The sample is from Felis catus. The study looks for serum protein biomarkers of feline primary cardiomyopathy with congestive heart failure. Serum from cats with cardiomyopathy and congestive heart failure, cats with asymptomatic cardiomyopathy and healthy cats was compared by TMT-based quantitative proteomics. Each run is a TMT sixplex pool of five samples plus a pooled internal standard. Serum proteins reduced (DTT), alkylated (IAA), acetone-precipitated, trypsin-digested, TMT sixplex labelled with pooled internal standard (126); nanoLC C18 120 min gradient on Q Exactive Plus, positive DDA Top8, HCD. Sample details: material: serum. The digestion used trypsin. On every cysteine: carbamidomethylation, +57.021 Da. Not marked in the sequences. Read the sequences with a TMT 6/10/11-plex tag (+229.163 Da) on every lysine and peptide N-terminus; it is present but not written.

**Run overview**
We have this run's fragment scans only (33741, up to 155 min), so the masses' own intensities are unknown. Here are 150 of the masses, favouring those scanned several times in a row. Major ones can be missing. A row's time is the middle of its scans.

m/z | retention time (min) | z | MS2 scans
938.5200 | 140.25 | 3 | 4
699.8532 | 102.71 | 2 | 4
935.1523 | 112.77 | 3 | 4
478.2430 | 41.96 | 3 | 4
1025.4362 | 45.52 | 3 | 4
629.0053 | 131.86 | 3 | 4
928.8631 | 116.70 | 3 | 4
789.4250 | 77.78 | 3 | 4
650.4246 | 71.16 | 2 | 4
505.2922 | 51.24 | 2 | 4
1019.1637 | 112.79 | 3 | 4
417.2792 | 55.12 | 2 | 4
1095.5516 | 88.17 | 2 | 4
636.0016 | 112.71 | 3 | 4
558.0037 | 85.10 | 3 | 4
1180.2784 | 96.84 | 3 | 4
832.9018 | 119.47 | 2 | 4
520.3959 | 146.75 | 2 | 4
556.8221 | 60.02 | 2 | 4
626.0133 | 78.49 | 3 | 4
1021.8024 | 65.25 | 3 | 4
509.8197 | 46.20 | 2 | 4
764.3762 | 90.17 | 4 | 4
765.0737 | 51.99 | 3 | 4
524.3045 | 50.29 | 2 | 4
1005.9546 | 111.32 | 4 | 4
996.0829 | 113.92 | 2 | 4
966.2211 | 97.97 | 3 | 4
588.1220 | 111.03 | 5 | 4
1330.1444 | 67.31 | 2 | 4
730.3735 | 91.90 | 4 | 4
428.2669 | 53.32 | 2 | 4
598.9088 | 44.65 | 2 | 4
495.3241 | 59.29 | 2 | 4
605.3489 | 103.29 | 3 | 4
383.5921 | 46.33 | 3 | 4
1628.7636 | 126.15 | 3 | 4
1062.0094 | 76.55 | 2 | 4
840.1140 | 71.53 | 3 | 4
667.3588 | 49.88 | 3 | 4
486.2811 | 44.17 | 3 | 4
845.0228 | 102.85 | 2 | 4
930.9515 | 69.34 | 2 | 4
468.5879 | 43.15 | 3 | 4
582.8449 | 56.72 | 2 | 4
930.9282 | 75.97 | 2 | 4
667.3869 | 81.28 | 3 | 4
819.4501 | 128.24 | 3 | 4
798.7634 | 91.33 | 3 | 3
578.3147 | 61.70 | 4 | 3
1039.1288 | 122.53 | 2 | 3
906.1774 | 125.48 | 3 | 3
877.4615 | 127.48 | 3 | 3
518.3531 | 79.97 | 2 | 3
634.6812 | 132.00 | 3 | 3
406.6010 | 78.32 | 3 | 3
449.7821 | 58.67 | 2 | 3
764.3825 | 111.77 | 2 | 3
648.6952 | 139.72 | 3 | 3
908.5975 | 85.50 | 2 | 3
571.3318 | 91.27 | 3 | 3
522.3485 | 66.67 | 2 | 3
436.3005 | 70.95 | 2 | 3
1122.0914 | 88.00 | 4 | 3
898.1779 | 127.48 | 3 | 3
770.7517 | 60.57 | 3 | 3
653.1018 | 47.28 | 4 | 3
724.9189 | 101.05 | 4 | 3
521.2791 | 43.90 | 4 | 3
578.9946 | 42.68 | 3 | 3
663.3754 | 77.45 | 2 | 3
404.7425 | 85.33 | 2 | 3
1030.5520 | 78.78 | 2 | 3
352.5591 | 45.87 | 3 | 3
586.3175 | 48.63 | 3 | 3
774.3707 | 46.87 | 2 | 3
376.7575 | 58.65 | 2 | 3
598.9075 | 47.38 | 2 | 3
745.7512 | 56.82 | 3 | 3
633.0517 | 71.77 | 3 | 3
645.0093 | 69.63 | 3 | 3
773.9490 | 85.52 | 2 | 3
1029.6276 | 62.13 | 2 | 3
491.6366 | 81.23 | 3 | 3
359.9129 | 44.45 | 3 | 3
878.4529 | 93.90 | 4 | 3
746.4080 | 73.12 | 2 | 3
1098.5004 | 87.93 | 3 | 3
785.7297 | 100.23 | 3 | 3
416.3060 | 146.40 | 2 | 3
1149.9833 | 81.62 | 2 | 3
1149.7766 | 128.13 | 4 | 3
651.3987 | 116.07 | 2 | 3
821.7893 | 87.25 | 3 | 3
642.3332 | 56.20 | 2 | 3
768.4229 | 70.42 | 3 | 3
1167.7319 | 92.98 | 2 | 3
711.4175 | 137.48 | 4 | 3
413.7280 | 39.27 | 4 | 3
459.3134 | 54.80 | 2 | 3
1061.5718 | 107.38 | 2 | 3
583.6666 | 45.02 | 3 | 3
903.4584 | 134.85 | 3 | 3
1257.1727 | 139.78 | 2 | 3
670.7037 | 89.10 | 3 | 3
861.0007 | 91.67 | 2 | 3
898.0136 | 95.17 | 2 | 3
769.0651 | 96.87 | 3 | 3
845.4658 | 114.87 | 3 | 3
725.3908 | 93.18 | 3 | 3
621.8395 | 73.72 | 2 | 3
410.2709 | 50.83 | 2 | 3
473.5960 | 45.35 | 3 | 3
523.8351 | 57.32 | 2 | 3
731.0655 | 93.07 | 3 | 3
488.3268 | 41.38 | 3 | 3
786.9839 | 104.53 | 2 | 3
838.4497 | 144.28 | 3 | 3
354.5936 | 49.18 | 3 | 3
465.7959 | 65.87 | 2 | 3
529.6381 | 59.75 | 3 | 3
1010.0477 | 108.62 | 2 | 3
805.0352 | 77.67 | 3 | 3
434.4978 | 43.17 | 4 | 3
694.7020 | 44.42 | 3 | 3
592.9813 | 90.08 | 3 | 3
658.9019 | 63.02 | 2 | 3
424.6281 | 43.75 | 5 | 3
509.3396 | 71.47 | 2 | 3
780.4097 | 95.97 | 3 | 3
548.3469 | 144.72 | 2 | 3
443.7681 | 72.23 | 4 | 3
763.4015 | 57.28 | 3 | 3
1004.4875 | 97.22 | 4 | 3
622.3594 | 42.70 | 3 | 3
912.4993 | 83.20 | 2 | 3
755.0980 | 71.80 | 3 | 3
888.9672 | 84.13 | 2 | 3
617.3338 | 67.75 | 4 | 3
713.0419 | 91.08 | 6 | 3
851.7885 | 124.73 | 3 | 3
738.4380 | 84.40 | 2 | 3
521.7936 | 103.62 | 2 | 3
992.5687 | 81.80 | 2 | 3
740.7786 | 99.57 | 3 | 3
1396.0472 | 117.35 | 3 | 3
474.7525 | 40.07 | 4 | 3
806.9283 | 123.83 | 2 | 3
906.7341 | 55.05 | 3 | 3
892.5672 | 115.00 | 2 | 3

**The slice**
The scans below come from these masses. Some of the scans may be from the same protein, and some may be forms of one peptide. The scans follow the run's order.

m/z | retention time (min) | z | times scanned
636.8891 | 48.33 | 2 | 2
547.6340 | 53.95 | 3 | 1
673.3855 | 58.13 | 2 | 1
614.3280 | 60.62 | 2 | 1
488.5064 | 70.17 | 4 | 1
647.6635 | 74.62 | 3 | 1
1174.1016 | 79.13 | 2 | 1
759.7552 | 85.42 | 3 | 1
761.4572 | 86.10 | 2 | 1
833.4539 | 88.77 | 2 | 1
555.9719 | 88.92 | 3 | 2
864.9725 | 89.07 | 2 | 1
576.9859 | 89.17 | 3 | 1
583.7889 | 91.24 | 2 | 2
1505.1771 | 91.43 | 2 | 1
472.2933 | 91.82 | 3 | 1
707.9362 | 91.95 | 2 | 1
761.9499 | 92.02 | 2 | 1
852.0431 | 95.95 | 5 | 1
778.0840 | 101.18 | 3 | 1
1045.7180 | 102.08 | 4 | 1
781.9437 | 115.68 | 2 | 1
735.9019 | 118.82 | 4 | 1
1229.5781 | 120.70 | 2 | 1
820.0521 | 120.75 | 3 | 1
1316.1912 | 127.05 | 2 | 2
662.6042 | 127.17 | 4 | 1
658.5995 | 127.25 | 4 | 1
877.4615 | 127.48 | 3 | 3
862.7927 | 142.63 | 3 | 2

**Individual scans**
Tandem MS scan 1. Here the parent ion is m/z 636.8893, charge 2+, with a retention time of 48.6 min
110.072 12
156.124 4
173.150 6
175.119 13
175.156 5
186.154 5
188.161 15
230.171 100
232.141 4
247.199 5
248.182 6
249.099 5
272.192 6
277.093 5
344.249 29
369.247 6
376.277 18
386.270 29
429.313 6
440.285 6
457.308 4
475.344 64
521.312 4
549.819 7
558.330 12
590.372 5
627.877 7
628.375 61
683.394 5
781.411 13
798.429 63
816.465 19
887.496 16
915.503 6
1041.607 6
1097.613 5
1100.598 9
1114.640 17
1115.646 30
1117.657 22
Explained peaks:
| m/z | ion |
|---|---|
| 376.28 | y1 +K |
| 475.34 | y2 +V |
| 590.37 | y3 +D |
| 816.47 | y5 +PE |
| 887.50 | y6 +A |
| 386.27 | b1 +R |
| 457.31 | b2 +A |
| 683.39 | b4 +PE |
| 798.43 | b5 +D |
| 440.29 | b2-NH3 |
| 781.41 | b5-NH3 |
| 429.31 | a2 |
| 627.88 | prec-H2O 2+ |
| 628.38 | prec-NH3 2+ |
| 230.17 | tag ion |
Call: RAPEDVK - fairly high, 95%
From: Complement C3 (C3, A0ABI8ASK7)

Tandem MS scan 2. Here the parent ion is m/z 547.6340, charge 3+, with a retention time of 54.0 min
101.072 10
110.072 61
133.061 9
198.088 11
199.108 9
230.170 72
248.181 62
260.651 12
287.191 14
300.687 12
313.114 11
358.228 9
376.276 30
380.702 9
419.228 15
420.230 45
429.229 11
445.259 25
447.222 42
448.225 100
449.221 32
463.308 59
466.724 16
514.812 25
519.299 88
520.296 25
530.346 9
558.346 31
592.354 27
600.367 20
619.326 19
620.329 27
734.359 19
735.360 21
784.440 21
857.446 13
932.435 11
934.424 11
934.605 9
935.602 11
Explained peaks:
| m/z | ion |
|---|---|
| 376.28 | y1 +K |
| 463.31 | y2 +S |
| 600.37 | y3 +H |
| 300.69 | y3 2+ |
| 380.70 | y4 2+ +C |
| 857.45 | y5 +P |
| 429.23 | y5 2+ |
| 358.23 | b1 +Q |
| 445.26 | b2 +S |
| 558.35 | b3 +L |
| 784.44 | b5 +PE |
| 530.35 | a3 |
| 101.07 | Imm-Q |
| 110.07 | Imm-H |
| 230.17 | tag ion |
Call: QSLPEPCHSK - high, 99%
From: Kallikrein B1 (KLKB1, A0ABI7X684)

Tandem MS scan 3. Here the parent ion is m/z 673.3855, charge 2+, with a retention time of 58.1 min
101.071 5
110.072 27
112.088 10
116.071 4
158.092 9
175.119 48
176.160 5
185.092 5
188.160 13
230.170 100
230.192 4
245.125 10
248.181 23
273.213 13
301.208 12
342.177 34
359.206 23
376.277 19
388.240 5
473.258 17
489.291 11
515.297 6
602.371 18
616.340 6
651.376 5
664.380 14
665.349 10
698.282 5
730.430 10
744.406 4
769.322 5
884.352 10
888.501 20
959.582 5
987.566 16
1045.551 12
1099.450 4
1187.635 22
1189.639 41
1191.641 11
Explained peaks:
| m/z | ion |
|---|---|
| 175.12 | y1 +R |
| 359.21 | y3 +PS |
| 515.30 | y5 +GV |
| 616.34 | y6 +T |
| 744.41 | y7 +Q |
| 1045.55 | y10 +STL |
| 301.21 | b1 +A |
| 388.24 | b2 +S |
| 489.29 | b3 +T |
| 602.37 | b4 +L |
| 730.43 | b5 +Q |
| 888.50 | b7 +TG |
| 987.57 | b8 +V |
| 158.09 | y1-NH3 |
| 245.13 | y2-NH3 |
| 342.18 | y3-NH3 |
| 273.21 | a1 |
| 664.38 | prec-H2O 2+ |
| 185.09 | int PS |
| 101.07 | Imm-Q |
| 112.09 | Imm-R-NH3 |
| 230.17 | tag ion |
Call: ASTLQTGVPSR - high, 99%
From: Ig-like domain-containing protein (A0ABI7VYA7)

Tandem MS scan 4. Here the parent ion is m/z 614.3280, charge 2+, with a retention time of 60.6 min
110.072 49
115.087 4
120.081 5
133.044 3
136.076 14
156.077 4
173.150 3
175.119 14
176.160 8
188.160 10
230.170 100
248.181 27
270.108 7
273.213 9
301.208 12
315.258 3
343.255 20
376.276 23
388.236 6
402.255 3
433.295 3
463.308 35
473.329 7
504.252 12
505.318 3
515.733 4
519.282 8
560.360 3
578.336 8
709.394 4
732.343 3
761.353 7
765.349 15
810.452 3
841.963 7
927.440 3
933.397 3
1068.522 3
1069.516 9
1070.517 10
Explained peaks:
| m/z | ion |
|---|---|
| 376.28 | y1 +K |
| 463.31 | y2 +S |
| 578.34 | y3 +N[Deamidated] |
| 927.44 | y6 +SMM |
| 301.21 | b1 +A |
| 388.24 | b2 +S |
| 519.28 | b3 +M |
| 765.35 | b5 +MN[Deamidated] |
| 273.21 | a1 |
| 230.17 | tag ion |
Call: ASMMN[Deamidated]SK - high, 99%
From: Serpin domain-containing protein (SERPING1, A0ABI7Y7Z6)

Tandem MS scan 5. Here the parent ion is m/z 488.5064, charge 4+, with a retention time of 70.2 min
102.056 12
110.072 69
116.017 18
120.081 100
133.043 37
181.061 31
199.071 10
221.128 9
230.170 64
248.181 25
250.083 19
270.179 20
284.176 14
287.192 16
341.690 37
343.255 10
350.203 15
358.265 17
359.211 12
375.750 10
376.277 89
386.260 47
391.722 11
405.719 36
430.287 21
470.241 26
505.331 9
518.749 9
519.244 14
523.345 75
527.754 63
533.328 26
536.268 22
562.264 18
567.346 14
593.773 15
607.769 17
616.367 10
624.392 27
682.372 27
Explained peaks:
| m/z | ion |
|---|---|
| 376.28 | y1 +K |
| 523.35 | y2 +F |
| 624.39 | y3 +T |
| 343.26 | b1 +I |
| 430.29 | b2 +S |
| 567.35 | b3 +H |
| 284.18 | b3 2+ |
| 682.37 | b4 +D |
| 341.69 | b4 2+ |
| 405.72 | b5 2+ +Q |
| 470.24 | b6 2+ +E |
| 527.75 | b7 2+ +D |
| 607.77 | b8 2+ +C |
| 358.27 | y1-H2O |
| 505.33 | y2-H2O |
| 518.75 | b7-H2O 2+ |
| 519.24 | b7-NH3 2+ |
| 102.06 | Imm-E |
| 110.07 | Imm-H |
| 120.08 | Imm-F |
| 133.04 | Imm-C(cam) |
| 230.17 | tag ion |
Call: ISHDQEDCLTFK - high, 99%
From: Complement C3 (C3, A0ABI8ASK7)

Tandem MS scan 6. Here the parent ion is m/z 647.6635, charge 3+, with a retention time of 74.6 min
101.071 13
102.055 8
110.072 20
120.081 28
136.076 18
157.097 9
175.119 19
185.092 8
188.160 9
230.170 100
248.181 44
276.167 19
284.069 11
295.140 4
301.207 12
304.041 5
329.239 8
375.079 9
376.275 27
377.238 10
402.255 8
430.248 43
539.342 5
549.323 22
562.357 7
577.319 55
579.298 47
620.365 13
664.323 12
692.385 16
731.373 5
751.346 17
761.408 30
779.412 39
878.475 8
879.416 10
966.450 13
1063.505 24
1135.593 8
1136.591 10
Explained peaks:
| m/z | ion |
|---|---|
| 175.12 | y1 +R |
| 276.17 | y2 +T |
| 664.32 | y6 |
| 879.42 | y8 +QS |
| 966.45 | y9 +S |
| 1063.51 | y10 +P |
| 377.24 | b1 +F |
| 579.30 | b3 +SD |
| 692.39 | b4 +L |
| 779.41 | b5 +S |
| 878.48 | b6 +V |
| 761.41 | b5-H2O |
| 101.07 | Imm-Q |
| 102.06 | Imm-E |
| 120.08 | Imm-F |
| 230.17 | tag ion |
Call: FSDLSVPSQSSTAETR - high, 99%
From: Serpin domain-containing protein (SERPING1, A0ABI7Y7Z6)

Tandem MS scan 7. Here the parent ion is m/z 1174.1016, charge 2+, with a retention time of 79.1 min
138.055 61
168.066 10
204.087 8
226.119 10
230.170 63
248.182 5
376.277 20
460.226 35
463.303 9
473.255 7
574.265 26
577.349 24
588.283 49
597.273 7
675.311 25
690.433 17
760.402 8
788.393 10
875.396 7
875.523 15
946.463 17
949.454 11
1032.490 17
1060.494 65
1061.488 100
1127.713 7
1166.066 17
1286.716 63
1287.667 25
Explained peaks:
| m/z | ion |
|---|---|
| 376.28 | y1 +K |
| 463.30 | y2 +S |
| 577.35 | y3 +N |
| 690.43 | y4 +L |
| 875.52 | y6 +GQ |
| 1286.72 | y9 +PQW |
| 473.26 | b3 +GGE |
| 588.28 | b4 +D |
| 675.31 | b5 +S |
| 788.39 | b6 +I |
| 946.46 | b8 +SA |
| 1061.49 | b9 +D |
| 760.40 | a6 |
| 226.12 | int PQ |
| 597.27 | int PQWGQ |
| 230.17 | tag ion |
Call: GGEDSISADPQWGQLNSK - high, 99%
From: Serpin domain-containing protein (SERPIND1, A0ABI8AET7)

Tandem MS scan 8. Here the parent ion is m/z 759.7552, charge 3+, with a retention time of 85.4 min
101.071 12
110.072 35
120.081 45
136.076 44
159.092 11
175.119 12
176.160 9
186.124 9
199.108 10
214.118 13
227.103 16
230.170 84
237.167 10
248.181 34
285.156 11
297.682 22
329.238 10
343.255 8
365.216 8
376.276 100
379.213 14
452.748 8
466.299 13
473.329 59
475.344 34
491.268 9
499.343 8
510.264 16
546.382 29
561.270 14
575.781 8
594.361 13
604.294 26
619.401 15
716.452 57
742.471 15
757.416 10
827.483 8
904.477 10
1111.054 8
Explained peaks:
| m/z | ion |
|---|---|
| 376.28 | y1 +K |
| 475.34 | y2 +V |
| 619.40 | y4 +GS |
| 716.45 | y5 +P |
| 329.24 | b1 +V |
| 466.30 | b2 +H |
| 594.36 | b3 +Q |
| 297.68 | b3 2+ |
| 757.42 | b4 +Y |
| 379.21 | b4 2+ |
| 904.48 | b5 +F |
| 452.75 | b5 2+ |
| 510.26 | b6 2+ +N[Deamidated] |
| 575.78 | b7 2+ +M |
| 604.29 | b8 2+ +G |
| 827.48 | y6-NH3 |
| 101.07 | Imm-Q |
| 110.07 | Imm-H |
| 120.08 | Imm-F |
| 136.08 | Imm-Y |
| 230.17 | tag ion |
Call: VHQYFN[Deamidated]MGLIQPGSVK - high, 99%
From: Complement C3 (C3, A0ABI8ASK7)

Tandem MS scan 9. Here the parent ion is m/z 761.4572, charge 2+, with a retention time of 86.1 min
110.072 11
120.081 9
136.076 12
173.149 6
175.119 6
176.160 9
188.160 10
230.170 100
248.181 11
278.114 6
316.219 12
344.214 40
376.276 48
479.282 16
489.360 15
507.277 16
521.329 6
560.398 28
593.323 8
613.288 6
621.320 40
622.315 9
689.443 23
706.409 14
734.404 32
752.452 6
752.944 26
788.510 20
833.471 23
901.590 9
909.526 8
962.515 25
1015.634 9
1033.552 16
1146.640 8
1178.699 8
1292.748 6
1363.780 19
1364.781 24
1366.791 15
Explained peaks:
| m/z | ion |
|---|---|
| 376.28 | y1 +K |
| 489.36 | y2 +L |
| 560.40 | y3 +A |
| 689.44 | y4 +E |
| 788.51 | y5 +V |
| 901.59 | y6 +L |
| 1015.63 | y7 +N |
| 1178.70 | y8 +Y |
| 344.21 | b1 +N |
| 507.28 | b2 +Y |
| 621.32 | b3 +N |
| 734.40 | b4 +L |
| 833.47 | b5 +V |
| 962.52 | b6 +E |
| 1033.55 | b7 +A |
| 1146.64 | b8 +L |
| 316.22 | a1 |
| 479.28 | a2 |
| 593.32 | a3 |
| 706.41 | a4 |
| 752.45 | prec-H2O 2+ |
| 752.94 | prec-NH3 2+ |
| 278.11 | int YN |
| 136.08 | Imm-Y |
| 230.17 | tag ion |
Call: NYNLVEALK - high, 99%
From: Serpin domain-containing protein (SERPIND1, A0ABI8AET7)

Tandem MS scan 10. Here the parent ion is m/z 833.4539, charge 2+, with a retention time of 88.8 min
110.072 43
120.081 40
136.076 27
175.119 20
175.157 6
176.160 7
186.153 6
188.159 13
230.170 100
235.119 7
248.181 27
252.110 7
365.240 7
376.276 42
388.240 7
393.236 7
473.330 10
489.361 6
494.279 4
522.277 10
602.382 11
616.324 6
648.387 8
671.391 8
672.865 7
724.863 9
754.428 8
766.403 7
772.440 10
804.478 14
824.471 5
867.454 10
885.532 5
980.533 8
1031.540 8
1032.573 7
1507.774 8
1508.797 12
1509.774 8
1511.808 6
Explained peaks:
| m/z | ion |
|---|---|
| 175.12 | y1 +R |
| 1031.54 | y8 |
| 393.24 | b1 +Y |
| 522.28 | b2 +E |
| 766.40 | b4 +IM |
| 867.45 | b5 +T |
| 980.53 | b6 +I |
| 616.32 | b8 2+ +HN |
| 672.87 | b9 2+ +L |
| 365.24 | a1 |
| 494.28 | a2 |
| 110.07 | Imm-H |
| 120.08 | Imm-F |
| 136.08 | Imm-Y |
| 230.17 | tag ion |
Call: YEIMTIHNLFR - high, 99%
From: Serpin domain-containing protein (SERPIND1, A0ABI8AET7)

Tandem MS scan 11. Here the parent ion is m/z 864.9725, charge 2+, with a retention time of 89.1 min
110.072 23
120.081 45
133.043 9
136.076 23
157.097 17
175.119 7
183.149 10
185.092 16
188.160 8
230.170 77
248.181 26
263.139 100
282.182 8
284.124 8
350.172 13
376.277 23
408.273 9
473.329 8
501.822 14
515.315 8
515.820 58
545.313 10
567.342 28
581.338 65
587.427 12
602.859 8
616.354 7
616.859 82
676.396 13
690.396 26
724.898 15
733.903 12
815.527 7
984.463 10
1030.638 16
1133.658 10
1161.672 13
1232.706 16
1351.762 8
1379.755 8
Explained peaks:
| m/z | ion |
|---|---|
| 263.14 | y2 +PF |
| 350.17 | y3 +S |
| 587.43 | b1 +K |
| 815.53 | b3 +VE |
| 1030.64 | b5 +TN |
| 515.82 | b5 2+ |
| 1161.67 | b6 +M |
| 581.34 | b6 2+ |
| 1232.71 | b7 +A |
| 616.86 | b7 2+ |
| 1379.76 | b8 +F |
| 690.40 | b8 2+ |
| 733.90 | b9 2+ +S |
| 724.90 | b9-H2O 2+ |
| 157.10 | int SP-CO |
| 185.09 | int SP |
| 120.08 | Imm-F |
| 230.17 | tag ion |
Call: KVETNMAFSPF - high, 99%
From: Serpin domain-containing protein (SERPING1, A0ABI7Y7Z6)

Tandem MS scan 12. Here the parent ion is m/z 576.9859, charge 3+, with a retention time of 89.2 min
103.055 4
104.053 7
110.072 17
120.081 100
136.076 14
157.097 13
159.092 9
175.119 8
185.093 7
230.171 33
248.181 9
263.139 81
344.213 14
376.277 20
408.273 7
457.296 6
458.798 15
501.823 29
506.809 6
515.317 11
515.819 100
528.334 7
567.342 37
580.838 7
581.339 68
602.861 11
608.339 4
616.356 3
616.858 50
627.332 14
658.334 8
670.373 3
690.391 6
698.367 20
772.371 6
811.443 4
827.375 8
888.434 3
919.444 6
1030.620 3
Same neutral mass as scan 11, in a different charge state and at about the same time. The peaks in common include scan 11's b5, b5 2+, b6 2+, b7 2+, b8 2+ and y2.
Explained peaks:
| m/z | ion |
|---|---|
| 263.14 | y2 +PF |
| 408.27 | b3 2+ +KVE |
| 458.80 | b4 2+ +T |
| 1030.62 | b5 +N |
| 515.82 | b5 2+ |
| 581.34 | b6 2+ +M |
| 616.86 | b7 2+ +A |
| 690.39 | b8 2+ +F |
| 506.81 | b5-H2O 2+ |
| 608.34 | b7-NH3 2+ |
| 157.10 | int SP-CO |
| 185.09 | int SP |
| 104.05 | Imm-M |
| 120.08 | Imm-F |
| 230.17 | tag ion |
Call: KVETNMAFSPF - high, 99%
From: Serpin domain-containing protein (SERPING1, A0ABI7Y7Z6)

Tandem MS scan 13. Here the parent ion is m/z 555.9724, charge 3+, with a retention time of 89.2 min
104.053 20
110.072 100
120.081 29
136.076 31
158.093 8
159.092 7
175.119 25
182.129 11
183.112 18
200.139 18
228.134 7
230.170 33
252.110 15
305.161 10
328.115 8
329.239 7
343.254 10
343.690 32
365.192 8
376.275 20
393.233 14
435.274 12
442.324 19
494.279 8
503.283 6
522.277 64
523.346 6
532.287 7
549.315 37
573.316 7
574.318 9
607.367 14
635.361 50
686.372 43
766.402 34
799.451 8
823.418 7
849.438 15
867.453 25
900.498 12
The same neutral mass as scan 10, in a different charge state and at about the same time. Shared peaks include that scan's b1, b2, b4, b5 and y1.
Explained peaks:
| m/z | ion |
|---|---|
| 175.12 | y1 +R |
| 435.27 | y3 +LF |
| 549.32 | y4 +N |
| 686.37 | y5 +H |
| 343.69 | y5 2+ |
| 799.45 | y6 +I |
| 900.50 | y7 +T |
| 393.23 | b1 +Y |
| 522.28 | b2 +E |
| 635.36 | b3 +I |
| 766.40 | b4 +M |
| 867.45 | b5 +T |
| 158.09 | y1-NH3 |
| 305.16 | y2-NH3 |
| 532.29 | y4-NH3 |
| 849.44 | b5-H2O |
| 494.28 | a2 |
| 607.37 | a3 |
| 200.14 | int NL-CO |
| 228.13 | int NL |
| 252.11 | int HN |
| 365.19 | int IHN |
| 104.05 | Imm-M |
| 110.07 | Imm-H |
| 120.08 | Imm-F |
| 136.08 | Imm-Y |
| 230.17 | tag ion |
Call: YEIMTIHNLFR - high, 99%
From: Serpin domain-containing protein (SERPIND1, A0ABI8AET7)

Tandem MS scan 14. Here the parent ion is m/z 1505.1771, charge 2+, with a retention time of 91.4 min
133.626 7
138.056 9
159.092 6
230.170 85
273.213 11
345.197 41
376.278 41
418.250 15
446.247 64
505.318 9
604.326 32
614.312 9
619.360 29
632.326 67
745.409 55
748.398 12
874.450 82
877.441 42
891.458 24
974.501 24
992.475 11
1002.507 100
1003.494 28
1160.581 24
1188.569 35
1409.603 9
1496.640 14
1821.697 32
Explained peaks:
| m/z | ion |
|---|---|
| 376.28 | y1 +K |
| 505.32 | y2 +E |
| 619.36 | y3 +N |
| 748.40 | y4 +E |
| 877.44 | y5 +E |
| 992.48 | y6 +D |
| 1409.60 | y9 +ECQ |
| 345.20 | b1 +D |
| 446.25 | b2 +T |
| 632.33 | b3 +W |
| 745.41 | b4 +L |
| 874.45 | b5 +E |
| 1002.51 | b6 +Q |
| 614.31 | b3-H2O |
| 418.25 | a2 |
| 604.33 | a3 |
| 159.09 | Imm-W |
| 230.17 | tag ion |
Call: DTWLEQWPEADECQDEENEK - high, 99%
From: Complement C3 (C3, A0ABI8ASK7)

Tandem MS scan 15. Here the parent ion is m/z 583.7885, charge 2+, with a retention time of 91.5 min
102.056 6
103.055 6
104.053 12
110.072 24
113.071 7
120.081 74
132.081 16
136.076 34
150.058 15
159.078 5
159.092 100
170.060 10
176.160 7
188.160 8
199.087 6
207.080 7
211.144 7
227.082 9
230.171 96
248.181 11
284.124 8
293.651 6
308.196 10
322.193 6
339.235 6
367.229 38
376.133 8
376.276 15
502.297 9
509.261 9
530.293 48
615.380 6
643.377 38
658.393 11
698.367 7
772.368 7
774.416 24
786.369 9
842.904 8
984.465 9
Explained peaks:
| m/z | ion |
|---|---|
| 150.06 | y1 +M |
| 207.08 | y2 +G |
| 367.23 | b1 +H |
| 530.29 | b2 +Y |
| 643.38 | b3 +L |
| 774.42 | b4 +M |
| 509.26 | b6 2+ +WG |
| 339.24 | a1 |
| 502.30 | a2 |
| 615.38 | a3 |
| 104.05 | Imm-M |
| 110.07 | Imm-H |
| 136.08 | Imm-Y |
| 159.09 | Imm-W |
| 230.17 | tag ion |
Call: HYLMWGM - high, 99%
From: Complement C3 (C3, A0ABI8ASK7)

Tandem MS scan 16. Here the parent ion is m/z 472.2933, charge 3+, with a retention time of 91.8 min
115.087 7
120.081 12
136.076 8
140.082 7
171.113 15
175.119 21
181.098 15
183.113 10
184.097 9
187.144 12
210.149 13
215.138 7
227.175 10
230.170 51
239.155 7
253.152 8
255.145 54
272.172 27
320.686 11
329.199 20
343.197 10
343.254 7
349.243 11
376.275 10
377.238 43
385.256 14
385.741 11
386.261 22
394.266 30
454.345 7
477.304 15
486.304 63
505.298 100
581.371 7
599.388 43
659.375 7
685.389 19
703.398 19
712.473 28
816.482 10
Explained peaks:
| m/z | ion |
|---|---|
| 175.12 | y1 +R |
| 272.17 | y2 +P |
| 385.26 | y3 +L |
| 486.30 | y4 +T |
| 599.39 | y5 +L |
| 712.47 | y6 +L |
| 377.24 | b1 +F |
| 505.30 | b2 +Q |
| 703.40 | b4 +PT |
| 816.48 | b5 +L |
| 255.15 | y2-NH3 |
| 685.39 | b4-H2O |
| 349.24 | a1 |
| 477.30 | a2 |
| 187.14 | int TL-CO |
| 215.14 | int TL |
| 227.18 | int LL |
| 120.08 | Imm-F |
| 230.17 | tag ion |
Call: FQPTLLTLPR - high, 99%
From: Serpin domain-containing protein (SERPING1, A0ABI7Y7Z6)

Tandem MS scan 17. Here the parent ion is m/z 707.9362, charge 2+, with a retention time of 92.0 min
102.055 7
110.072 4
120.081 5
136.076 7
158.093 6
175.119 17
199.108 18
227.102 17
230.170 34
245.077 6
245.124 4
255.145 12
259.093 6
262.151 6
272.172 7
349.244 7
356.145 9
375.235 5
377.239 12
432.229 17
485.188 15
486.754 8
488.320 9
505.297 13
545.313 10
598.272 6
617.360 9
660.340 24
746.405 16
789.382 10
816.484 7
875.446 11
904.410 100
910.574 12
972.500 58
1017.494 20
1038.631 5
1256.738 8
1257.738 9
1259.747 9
The same neutral mass as scan 16, in a different charge state and at about the same time. Shared peaks include that scan's b1, b2, b5, y1 and y2.
Explained peaks:
| m/z | ion |
|---|---|
| 175.12 | y1 +R |
| 272.17 | y2 +P |
| 910.57 | y8 |
| 1038.63 | y9 +Q |
| 377.24 | b1 +F |
| 505.30 | b2 +Q |
| 816.48 | b5 +PTL |
| 158.09 | y1-NH3 |
| 255.15 | y2-NH3 |
| 349.24 | a1 |
| 120.08 | Imm-F |
| 230.17 | tag ion |
Call: FQPTLLTLPR - high, 99%
From: Serpin domain-containing protein (SERPING1, A0ABI7Y7Z6)

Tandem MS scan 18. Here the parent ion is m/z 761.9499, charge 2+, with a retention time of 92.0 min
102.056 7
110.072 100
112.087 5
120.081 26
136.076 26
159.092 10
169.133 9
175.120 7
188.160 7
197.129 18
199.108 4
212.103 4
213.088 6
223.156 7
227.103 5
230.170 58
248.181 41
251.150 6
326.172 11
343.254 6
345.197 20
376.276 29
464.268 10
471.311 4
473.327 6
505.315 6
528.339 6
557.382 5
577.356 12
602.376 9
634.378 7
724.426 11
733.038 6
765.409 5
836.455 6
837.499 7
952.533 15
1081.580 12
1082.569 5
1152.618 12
Explained peaks: no assignments
Call: no reliable match

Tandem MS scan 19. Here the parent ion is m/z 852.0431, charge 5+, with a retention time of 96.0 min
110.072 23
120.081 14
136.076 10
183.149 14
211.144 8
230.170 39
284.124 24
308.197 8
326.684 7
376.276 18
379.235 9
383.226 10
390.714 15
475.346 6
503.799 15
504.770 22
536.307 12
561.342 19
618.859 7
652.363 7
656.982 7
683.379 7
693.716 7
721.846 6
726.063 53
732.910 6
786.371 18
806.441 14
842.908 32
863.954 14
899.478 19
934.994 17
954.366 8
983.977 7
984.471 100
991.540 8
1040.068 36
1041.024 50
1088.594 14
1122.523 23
Explained peaks:
| m/z | ion |
|---|---|
| 376.28 | y1 +K |
| 536.31 | y2 +C |
| 561.34 | y5 2+ +KEV |
| 618.86 | y6 2+ +D |
| 683.38 | y7 2+ +E |
| 732.91 | y8 2+ +V |
| 806.44 | y9 2+ +F |
| 863.95 | y10 2+ +D |
| 899.48 | y11 2+ +A |
| 934.99 | y12 2+ +A |
| 991.54 | y13 2+ +L |
| 1040.07 | y14 2+ +P |
| 693.72 | y14 3+ |
| 1088.59 | y15 2+ +P |
| 726.06 | y15 3+ |
| 721.85 | b10 2+ |
| 786.37 | b11 2+ +E |
| 842.91 | b12 2+ +L |
| 984.47 | b15 2+ +PAD |
| 1041.02 | b16 2+ +L |
| 183.15 | int LP-CO |
| 211.14 | int LP |
| 284.12 | int PAD |
| 308.20 | int LPP |
| 379.24 | int PPLA |
| 110.07 | Imm-H |
| 120.08 | Imm-F |
| 230.17 | tag ion |
Call: SHCISEVERDELPADLPPLAADFVEDKEVCK - medium, 75%

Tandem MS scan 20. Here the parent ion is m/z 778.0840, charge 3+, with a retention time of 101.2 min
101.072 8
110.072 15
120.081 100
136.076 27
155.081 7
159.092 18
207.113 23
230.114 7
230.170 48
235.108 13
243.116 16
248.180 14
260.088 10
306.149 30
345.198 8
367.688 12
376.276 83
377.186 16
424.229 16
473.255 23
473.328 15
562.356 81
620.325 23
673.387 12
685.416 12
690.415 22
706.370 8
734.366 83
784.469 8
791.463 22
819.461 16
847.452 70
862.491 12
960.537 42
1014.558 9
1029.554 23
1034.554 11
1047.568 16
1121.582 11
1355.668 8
Explained peaks: no assignments
Call: none found

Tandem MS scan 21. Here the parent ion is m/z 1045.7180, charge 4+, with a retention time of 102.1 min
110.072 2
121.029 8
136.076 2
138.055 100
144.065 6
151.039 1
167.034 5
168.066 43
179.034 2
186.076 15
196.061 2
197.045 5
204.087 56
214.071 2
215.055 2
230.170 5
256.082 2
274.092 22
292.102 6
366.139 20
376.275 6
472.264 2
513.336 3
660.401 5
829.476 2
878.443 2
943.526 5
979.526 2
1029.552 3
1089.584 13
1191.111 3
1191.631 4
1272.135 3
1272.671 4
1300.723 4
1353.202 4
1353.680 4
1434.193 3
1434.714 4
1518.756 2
Explained peaks:
| m/z | ion |
|---|---|
| 376.28 | y1 +K |
| 513.34 | y2 +H |
| 660.40 | y3 +F |
| 943.53 | y6 +PAD |
| 472.26 | y6 2+ |
| 1300.72 | y9 +PLF |
| 138.06 | ox HexNAc fragment |
| 144.07 | ox HexNAc fragment |
| 168.07 | ox HexNAc-2H2O |
| 186.08 | ox HexNAc-H2O |
| 204.09 | ox HexNAc |
| 274.09 | ox NeuAc-H2O |
| 292.10 | ox NeuAc |
| 366.14 | ox HexHexNAc |
| 1089.58 | Y1 2+ |
| 1434.19 | Y5 2+ |
| 110.07 | Imm-H |
| 230.17 | tag ion |
Call: N[Glycan:HexNAc4Hex5NeuAc2]LSMPLFPADFHK - fairly high, 90%
From: Serpin domain-containing protein (SERPIND1, A0ABI8AET7)

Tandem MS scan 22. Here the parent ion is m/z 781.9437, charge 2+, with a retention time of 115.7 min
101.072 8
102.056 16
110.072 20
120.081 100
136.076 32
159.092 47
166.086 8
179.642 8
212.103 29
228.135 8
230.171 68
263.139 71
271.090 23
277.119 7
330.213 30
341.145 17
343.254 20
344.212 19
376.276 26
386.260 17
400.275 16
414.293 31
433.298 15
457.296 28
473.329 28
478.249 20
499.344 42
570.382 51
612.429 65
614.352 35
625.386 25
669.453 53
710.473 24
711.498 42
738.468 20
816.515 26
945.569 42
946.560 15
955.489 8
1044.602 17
Explained peaks:
| m/z | ion |
|---|---|
| 166.09 | y1 +F |
| 263.14 | y2 +P |
| 344.21 | b1 +N |
| 457.30 | b2 +L |
| 570.38 | b3 +L |
| 669.45 | b4 +V |
| 816.52 | b5 +F |
| 945.57 | b6 +E |
| 101.07 | Imm-Q |
| 102.06 | Imm-E |
| 120.08 | Imm-F |
| 230.17 | tag ion |
Call: NLLVFEVQQPF - high, 99%
From: Serpin domain-containing protein (SERPING1, A0ABI7Y7Z6)

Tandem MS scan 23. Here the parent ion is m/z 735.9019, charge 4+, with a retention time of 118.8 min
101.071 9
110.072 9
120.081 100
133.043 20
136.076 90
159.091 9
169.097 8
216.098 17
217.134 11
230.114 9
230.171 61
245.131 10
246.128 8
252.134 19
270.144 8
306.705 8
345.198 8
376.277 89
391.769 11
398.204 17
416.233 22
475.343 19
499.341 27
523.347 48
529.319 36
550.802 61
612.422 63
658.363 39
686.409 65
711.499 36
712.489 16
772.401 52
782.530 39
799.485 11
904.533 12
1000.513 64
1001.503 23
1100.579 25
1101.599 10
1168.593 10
Explained peaks:
| m/z | ion |
|---|---|
| 376.28 | y1 +K |
| 523.35 | y2 +F |
| 686.41 | y3 +Y |
| 799.49 | y4 +I |
| 345.20 | b1 +D |
| 416.23 | b2 +A |
| 529.32 | b3 +L |
| 658.36 | b4 +E |
| 772.40 | b5 +N |
| 1000.51 | b7 +ID |
| 1168.59 | b9 +PA |
| 169.10 | int PA |
| 230.11 | int TQ |
| 245.13 | int IM |
| 252.13 | int PAT-H2O |
| 270.14 | int PAT |
| 398.20 | int PATQ |
| 101.07 | Imm-Q |
| 120.08 | Imm-F |
| 133.04 | Imm-C(cam) |
| 136.08 | Imm-Y |
| 230.17 | tag ion |
Call: DALENIDPATQIMILNCIYFK - fairly high, 90%
From: Serpin domain-containing protein (SERPIND1, A0ABI8AET7)

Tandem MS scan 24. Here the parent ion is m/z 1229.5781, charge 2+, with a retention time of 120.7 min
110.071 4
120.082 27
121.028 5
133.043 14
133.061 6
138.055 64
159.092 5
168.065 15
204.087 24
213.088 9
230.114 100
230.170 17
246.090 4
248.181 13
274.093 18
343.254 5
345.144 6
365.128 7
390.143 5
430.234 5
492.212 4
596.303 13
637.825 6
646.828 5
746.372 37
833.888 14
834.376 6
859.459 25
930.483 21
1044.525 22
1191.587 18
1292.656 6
Explained peaks:
| m/z | ion |
|---|---|
| 133.06 | y1 +N |
| 230.11 | y2 +P |
| 390.14 | y3 +C |
| 343.25 | b1 +L |
| 746.37 | b4 +CQD |
| 859.46 | b5 +L |
| 930.48 | b6 +A |
| 1044.53 | b7 +N |
| 1191.59 | b8 +F |
| 1292.66 | b9 +T |
| 213.09 | y2-NH3 |
| 246.09 | int NM |
| 365.13 | int FGC |
| 492.21 | int NFTE |
| 120.08 | Imm-F |
| 133.04 | Imm-C(cam) |
| 230.17 | tag ion |
Call: LCQDLANFTENMVVFGCPN - high, 99%
From: Complement C3 (C3, A0ABI8ASK7)

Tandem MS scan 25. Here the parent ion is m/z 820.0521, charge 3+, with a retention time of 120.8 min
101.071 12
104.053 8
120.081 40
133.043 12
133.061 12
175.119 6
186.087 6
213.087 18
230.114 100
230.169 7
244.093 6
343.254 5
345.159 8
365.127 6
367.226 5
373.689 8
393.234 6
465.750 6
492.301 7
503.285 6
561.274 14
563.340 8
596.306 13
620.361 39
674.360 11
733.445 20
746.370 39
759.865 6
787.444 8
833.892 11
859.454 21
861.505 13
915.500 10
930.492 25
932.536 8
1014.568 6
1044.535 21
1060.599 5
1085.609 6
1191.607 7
Same neutral mass as scan 24, in a different charge state and at about the same time. The peaks in common include that scan's b1, b4, b5, b6, b7, b8, y1 and y2.
Explained peaks:
| m/z | ion |
|---|---|
| 133.06 | y1 +N |
| 230.11 | y2 +P |
| 343.25 | b1 +L |
| 503.29 | b2 +C |
| 746.37 | b4 +QD |
| 859.45 | b5 +L |
| 930.49 | b6 +A |
| 1044.54 | b7 +N |
| 1191.61 | b8 +F |
| 213.09 | y2-NH3 |
| 186.09 | int AN |
| 244.09 | int QD |
| 345.16 | int NMV |
| 365.13 | int FGC |
| 101.07 | Imm-Q |
| 104.05 | Imm-M |
| 120.08 | Imm-F |
| 133.04 | Imm-C(cam) |
| 230.17 | tag ion |
Call: LCQDLANFTENMVVFGCPN - high, 99%
From: Complement C3 (C3, A0ABI8ASK7)

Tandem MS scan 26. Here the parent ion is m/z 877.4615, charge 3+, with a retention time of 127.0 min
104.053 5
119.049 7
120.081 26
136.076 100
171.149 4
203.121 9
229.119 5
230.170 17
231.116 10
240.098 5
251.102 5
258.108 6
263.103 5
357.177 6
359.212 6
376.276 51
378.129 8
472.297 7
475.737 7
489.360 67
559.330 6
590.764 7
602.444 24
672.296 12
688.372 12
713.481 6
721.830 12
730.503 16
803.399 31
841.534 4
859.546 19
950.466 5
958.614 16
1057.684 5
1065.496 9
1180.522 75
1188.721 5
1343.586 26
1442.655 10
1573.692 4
Explained peaks:
| m/z | ion |
|---|---|
| 376.28 | y1 +K |
| 489.36 | y2 +I |
| 602.44 | y3 +I |
| 730.50 | y4 +Q |
| 859.55 | y5 +E |
| 958.61 | y6 +V |
| 1057.68 | y7 +V |
| 1188.72 | y8 +M |
| 359.21 | b1 +E |
| 472.30 | b2 +L |
| 559.33 | b3 +S |
| 688.37 | b4 +E |
| 803.40 | b5 +D |
| 950.47 | b6 +F |
| 1065.50 | b7 +D |
| 1180.52 | b8 +D |
| 1343.59 | b9 +Y |
| 1442.66 | b10 +V |
| 1573.69 | b11 +M |
| 713.48 | y4-NH3 |
| 841.53 | y5-H2O |
| 203.12 | int VM-CO |
| 229.12 | int VE |
| 231.12 | int VM |
| 240.10 | int EQ-H2O |
| 258.11 | int EQ |
| 263.10 | int DF |
| 357.18 | int VEQ |
| 378.13 | int DFD |
| 104.05 | Imm-M |
| 120.08 | Imm-F |
| 136.08 | Imm-Y |
| 230.17 | tag ion |
Call: ELSEDFDDYVMVVEQIIK - high, 99%
From: Complement C3 (C3, A0ABI8ASK7)

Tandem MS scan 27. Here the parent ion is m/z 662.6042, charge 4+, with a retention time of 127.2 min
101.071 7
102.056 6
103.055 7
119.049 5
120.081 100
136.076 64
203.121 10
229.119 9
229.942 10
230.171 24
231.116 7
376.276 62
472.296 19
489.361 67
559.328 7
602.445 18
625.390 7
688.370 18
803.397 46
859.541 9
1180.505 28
Explained peaks:
| m/z | ion |
|---|---|
| 376.28 | y1 +K |
| 489.36 | y2 +I |
| 602.45 | y3 +I |
| 859.54 | y5 +EQ |
| 472.30 | b2 +EL |
| 559.33 | b3 +S |
| 688.37 | b4 +E |
| 803.40 | b5 +D |
| 229.12 | int VE |
| 101.07 | Imm-Q |
| 102.06 | Imm-E |
| 120.08 | Imm-F |
| 136.08 | Imm-Y |
| 230.17 | tag ion |
Call: ELSEDFDDYVM[Oxidation]VVEQIIK isolated at M+1 - fairly high, 90%
From: Complement C3 (C3, A0ABI8ASK7)

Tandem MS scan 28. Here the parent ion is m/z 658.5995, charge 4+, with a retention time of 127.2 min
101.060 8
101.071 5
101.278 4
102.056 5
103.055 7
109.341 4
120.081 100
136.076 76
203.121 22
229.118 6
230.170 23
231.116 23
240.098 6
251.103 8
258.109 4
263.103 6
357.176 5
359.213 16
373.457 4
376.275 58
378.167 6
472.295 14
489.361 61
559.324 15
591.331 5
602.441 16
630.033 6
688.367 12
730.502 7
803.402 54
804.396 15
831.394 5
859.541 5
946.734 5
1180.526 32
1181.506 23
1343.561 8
Explained peaks:
| m/z | ion |
|---|---|
| 376.28 | y1 +K |
| 489.36 | y2 +I |
| 602.44 | y3 +I |
| 730.50 | y4 +Q |
| 859.54 | y5 +E |
| 359.21 | b1 +E |
| 472.30 | b2 +L |
| 559.32 | b3 +S |
| 688.37 | b4 +E |
| 803.40 | b5 +D |
| 1180.53 | b8 +FDD |
| 1343.56 | b9 +Y |
| 203.12 | int VM-CO |
| 229.12 | int VE |
| 231.12 | int VM |
| 240.10 | int EQ-H2O |
| 258.11 | int EQ |
| 263.10 | int DF |
| 357.18 | int VEQ |
| 378.17 | int DYV |
| 101.07 | Imm-Q |
| 102.06 | Imm-E |
| 120.08 | Imm-F |
| 136.08 | Imm-Y |
| 230.17 | tag ion |
Call: ELSEDFDDYVMVVEQIIK isolated at M+1 - high, 99%
From: Complement C3 (C3, A0ABI8ASK7)

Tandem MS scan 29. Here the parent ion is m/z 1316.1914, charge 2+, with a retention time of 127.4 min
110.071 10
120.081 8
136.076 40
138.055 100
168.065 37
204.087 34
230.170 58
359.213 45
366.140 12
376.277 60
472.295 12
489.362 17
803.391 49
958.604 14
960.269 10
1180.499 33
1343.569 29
Explained peaks:
| m/z | ion |
|---|---|
| 376.28 | y1 +K |
| 489.36 | y2 +I |
| 958.60 | y6 |
| 359.21 | b1 +E |
| 472.30 | b2 +L |
| 803.39 | b5 +SED |
| 1180.50 | b8 +FDD |
| 1343.57 | b9 +Y |
| 120.08 | Imm-F |
| 136.08 | Imm-Y |
| 230.17 | tag ion |
Call: ELSEDFDDYVMVVEQIIK isolated at M+1 - fairly high, 90%
From: Complement C3 (C3, A0ABI8ASK7)

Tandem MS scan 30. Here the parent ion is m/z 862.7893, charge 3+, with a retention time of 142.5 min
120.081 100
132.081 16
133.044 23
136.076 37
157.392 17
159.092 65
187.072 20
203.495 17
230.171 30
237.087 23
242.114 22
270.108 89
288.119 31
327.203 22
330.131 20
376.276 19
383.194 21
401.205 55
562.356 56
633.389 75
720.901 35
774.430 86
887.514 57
Explained peaks: no assignments
Call: unassigned

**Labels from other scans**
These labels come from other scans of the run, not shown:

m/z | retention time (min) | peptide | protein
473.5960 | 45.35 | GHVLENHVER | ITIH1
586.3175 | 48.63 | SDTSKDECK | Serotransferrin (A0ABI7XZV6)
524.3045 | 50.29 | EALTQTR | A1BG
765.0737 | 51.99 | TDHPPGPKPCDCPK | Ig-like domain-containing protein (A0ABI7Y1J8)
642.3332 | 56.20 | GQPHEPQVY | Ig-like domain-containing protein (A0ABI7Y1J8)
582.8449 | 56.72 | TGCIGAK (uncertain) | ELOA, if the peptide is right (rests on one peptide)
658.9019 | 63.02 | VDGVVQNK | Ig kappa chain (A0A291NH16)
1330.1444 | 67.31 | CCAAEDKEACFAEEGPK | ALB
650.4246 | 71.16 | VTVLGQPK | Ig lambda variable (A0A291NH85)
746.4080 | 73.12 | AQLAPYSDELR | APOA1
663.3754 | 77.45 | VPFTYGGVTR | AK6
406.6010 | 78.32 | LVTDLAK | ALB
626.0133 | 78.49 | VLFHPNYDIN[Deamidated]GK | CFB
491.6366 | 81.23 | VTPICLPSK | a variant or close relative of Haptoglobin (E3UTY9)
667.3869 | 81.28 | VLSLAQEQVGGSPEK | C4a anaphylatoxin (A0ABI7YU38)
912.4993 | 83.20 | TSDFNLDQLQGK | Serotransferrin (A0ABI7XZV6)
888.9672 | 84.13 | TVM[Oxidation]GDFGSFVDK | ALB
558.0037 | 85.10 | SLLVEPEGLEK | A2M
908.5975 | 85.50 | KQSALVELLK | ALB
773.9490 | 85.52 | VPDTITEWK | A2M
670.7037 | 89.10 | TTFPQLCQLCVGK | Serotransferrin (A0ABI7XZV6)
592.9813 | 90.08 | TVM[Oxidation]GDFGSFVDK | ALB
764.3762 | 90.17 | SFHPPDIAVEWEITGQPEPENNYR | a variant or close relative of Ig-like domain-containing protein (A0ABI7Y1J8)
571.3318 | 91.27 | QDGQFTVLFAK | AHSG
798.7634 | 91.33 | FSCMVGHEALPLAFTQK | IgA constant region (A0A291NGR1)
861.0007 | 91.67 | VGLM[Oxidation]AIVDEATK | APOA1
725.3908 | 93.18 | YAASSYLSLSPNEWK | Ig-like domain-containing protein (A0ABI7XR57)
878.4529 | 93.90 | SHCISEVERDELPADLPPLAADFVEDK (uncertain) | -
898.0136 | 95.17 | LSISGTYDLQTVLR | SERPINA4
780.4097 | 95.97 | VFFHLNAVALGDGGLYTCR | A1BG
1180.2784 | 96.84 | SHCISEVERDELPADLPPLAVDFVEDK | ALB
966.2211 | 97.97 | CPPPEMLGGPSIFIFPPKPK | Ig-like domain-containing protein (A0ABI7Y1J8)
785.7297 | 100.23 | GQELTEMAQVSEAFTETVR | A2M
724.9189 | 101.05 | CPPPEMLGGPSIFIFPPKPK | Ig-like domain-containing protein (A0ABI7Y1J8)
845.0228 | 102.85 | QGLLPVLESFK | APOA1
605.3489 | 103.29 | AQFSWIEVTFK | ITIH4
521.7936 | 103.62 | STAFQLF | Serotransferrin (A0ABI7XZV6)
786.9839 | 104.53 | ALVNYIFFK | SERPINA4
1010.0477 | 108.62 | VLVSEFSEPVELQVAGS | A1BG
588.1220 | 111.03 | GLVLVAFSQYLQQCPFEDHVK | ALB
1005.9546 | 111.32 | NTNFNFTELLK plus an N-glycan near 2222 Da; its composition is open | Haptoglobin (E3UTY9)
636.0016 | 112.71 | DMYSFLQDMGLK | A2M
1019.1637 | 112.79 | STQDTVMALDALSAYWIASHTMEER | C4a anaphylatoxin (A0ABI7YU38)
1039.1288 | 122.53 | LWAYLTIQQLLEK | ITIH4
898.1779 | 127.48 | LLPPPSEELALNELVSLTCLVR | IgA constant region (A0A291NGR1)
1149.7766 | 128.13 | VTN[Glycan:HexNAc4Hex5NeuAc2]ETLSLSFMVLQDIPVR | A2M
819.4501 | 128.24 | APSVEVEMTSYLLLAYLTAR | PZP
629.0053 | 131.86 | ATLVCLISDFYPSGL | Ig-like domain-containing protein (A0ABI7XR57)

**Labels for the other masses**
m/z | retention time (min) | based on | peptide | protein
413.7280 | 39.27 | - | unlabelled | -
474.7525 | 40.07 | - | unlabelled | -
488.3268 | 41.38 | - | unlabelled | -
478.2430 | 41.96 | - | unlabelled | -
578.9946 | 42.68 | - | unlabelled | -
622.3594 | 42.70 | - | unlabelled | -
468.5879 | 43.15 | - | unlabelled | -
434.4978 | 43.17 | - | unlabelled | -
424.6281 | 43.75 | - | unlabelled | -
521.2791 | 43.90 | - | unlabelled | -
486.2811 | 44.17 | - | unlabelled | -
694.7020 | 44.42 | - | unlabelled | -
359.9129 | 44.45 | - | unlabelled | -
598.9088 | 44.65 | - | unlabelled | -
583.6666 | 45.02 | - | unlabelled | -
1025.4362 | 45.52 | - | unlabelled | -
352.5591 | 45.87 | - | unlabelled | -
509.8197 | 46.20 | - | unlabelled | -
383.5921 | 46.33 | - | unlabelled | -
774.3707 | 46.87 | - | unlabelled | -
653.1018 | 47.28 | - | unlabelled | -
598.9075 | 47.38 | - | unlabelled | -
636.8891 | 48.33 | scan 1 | RAPEDVK | Complement C3 (A0ABI8ASK7)
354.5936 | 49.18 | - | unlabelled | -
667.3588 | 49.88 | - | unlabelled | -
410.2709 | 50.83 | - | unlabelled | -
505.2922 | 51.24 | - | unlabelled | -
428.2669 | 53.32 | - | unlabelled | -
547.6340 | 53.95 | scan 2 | QSLPEPCHSK | KLKB1
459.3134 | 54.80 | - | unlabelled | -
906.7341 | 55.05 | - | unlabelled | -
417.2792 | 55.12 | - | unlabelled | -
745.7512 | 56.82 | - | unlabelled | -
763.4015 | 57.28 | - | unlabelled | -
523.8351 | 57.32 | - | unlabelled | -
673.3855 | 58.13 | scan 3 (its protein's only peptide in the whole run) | ASTLQTGVPSR | Ig-like domain-containing protein (A0ABI7VYA7) (rests on one peptide)
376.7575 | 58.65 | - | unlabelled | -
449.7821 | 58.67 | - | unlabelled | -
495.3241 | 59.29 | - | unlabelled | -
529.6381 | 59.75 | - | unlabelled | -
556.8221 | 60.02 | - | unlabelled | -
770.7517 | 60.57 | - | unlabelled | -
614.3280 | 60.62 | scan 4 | ASMMN[Deamidated]SK | SERPING1
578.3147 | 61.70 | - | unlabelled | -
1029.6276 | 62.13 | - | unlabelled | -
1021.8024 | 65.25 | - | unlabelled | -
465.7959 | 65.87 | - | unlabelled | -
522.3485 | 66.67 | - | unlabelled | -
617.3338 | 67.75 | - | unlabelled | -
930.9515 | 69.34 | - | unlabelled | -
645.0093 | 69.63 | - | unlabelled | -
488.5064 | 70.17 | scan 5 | ISHDQEDCLTFK | Complement C3 (A0ABI8ASK7)
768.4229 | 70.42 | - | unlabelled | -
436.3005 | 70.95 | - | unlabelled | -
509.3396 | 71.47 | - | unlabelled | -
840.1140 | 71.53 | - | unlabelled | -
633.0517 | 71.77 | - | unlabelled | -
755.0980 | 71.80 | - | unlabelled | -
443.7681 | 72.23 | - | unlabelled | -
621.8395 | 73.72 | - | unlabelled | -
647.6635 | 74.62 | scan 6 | FSDLSVPSQSSTAETR | SERPING1
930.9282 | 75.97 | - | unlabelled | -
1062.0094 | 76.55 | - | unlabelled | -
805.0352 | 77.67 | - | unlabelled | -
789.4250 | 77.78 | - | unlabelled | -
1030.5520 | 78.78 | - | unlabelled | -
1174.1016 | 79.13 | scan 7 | GGEDSISADPQWGQLNSK | SERPIND1
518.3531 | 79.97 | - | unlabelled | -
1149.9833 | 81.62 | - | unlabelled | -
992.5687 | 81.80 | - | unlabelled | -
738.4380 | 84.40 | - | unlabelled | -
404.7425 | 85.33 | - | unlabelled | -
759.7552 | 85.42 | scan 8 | VHQYFN[Deamidated]MGLIQPGSVK | Complement C3 (A0ABI8ASK7)
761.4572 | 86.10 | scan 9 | NYNLVEALK | SERPIND1
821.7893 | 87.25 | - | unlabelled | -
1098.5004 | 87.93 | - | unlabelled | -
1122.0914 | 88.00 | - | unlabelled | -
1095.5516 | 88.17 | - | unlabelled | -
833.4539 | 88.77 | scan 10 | YEIMTIHNLFR | SERPIND1
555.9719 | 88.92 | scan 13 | YEIMTIHNLFR | SERPIND1
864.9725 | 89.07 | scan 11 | KVETNMAFSPF | SERPING1
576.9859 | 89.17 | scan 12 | KVETNMAFSPF | SERPING1
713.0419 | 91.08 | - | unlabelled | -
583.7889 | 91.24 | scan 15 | HYLMWGM | Complement C3 (A0ABI8ASK7)
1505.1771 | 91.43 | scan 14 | DTWLEQWPEADECQDEENEK | Complement C3 (A0ABI8ASK7)
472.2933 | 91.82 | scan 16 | FQPTLLTLPR | SERPING1
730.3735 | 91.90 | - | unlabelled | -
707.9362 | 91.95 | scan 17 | FQPTLLTLPR | SERPING1
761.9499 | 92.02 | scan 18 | unlabelled | -
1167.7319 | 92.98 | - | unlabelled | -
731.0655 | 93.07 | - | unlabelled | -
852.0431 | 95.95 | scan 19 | SHCISEVERDELPADLPPLAADFVEDKEVCK (uncertain) | -
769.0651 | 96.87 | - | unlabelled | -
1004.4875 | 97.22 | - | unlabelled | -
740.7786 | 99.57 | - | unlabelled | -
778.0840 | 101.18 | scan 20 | unlabelled | -
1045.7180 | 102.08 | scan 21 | N[Glycan:HexNAc4Hex5NeuAc2]LSMPLFPADFHK | SERPIND1
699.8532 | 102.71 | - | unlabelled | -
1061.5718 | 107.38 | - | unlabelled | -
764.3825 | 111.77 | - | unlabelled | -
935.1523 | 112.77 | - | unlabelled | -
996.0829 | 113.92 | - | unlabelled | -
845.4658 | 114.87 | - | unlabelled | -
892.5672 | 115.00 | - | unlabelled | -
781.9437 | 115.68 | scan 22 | NLLVFEVQQPF | SERPING1
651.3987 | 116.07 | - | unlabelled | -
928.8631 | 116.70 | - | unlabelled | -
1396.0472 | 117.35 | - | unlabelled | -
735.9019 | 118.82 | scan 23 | DALENIDPATQIMILNCIYFK | SERPIND1
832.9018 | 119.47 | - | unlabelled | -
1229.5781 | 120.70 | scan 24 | LCQDLANFTENMVVFGCPN | Complement C3 (A0ABI8ASK7)
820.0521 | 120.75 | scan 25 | LCQDLANFTENMVVFGCPN | Complement C3 (A0ABI8ASK7)
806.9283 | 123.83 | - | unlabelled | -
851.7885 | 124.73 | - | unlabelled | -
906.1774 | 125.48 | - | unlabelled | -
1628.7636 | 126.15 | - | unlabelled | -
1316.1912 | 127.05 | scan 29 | ELSEDFDDYVMVVEQIIK isolated at M+1 | Complement C3 (A0ABI8ASK7)
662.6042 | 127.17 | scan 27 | ELSEDFDDYVM[Oxidation]VVEQIIK isolated at M+1 | Complement C3 (A0ABI8ASK7)
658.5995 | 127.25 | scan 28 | ELSEDFDDYVMVVEQIIK isolated at M+1 | Complement C3 (A0ABI8ASK7)
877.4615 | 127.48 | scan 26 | ELSEDFDDYVMVVEQIIK | Complement C3 (A0ABI8ASK7)
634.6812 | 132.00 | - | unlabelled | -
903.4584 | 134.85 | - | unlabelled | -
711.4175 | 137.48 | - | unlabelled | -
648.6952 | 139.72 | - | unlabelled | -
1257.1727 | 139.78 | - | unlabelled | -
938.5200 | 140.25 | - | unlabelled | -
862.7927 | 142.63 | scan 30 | unlabelled | -
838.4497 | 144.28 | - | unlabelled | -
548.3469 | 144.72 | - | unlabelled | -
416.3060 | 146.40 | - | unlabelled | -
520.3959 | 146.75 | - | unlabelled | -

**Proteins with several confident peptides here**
- Scans 1, 5, 8, 14, 15, 24, 25, 26, 27, 28 and 29: 7 peptides of Complement C3 (C3, A0ABI8ASK7). These scans cover residues 1447-1453, 1529-1556, 1631-1648, 1679-1685 and 1703-1741 of its 1741 residues.
- Scans 4, 6, 11, 12, 16, 17 and 22: 5 peptides of Serpin domain-containing protein (SERPING1, A0ABI7Y7Z6). These scans cover residues 22-37, 174-184, 334-340, 403-412 and 479-489 of its 512 residues.
- Scans 7, 9, 10, 13, 21 and 23: 5 peptides of Serpin domain-containing protein (SERPIND1, A0ABI8AET7). These scans cover residues 30-60, 190-200, 273-293 and 399-407 of its 496 residues.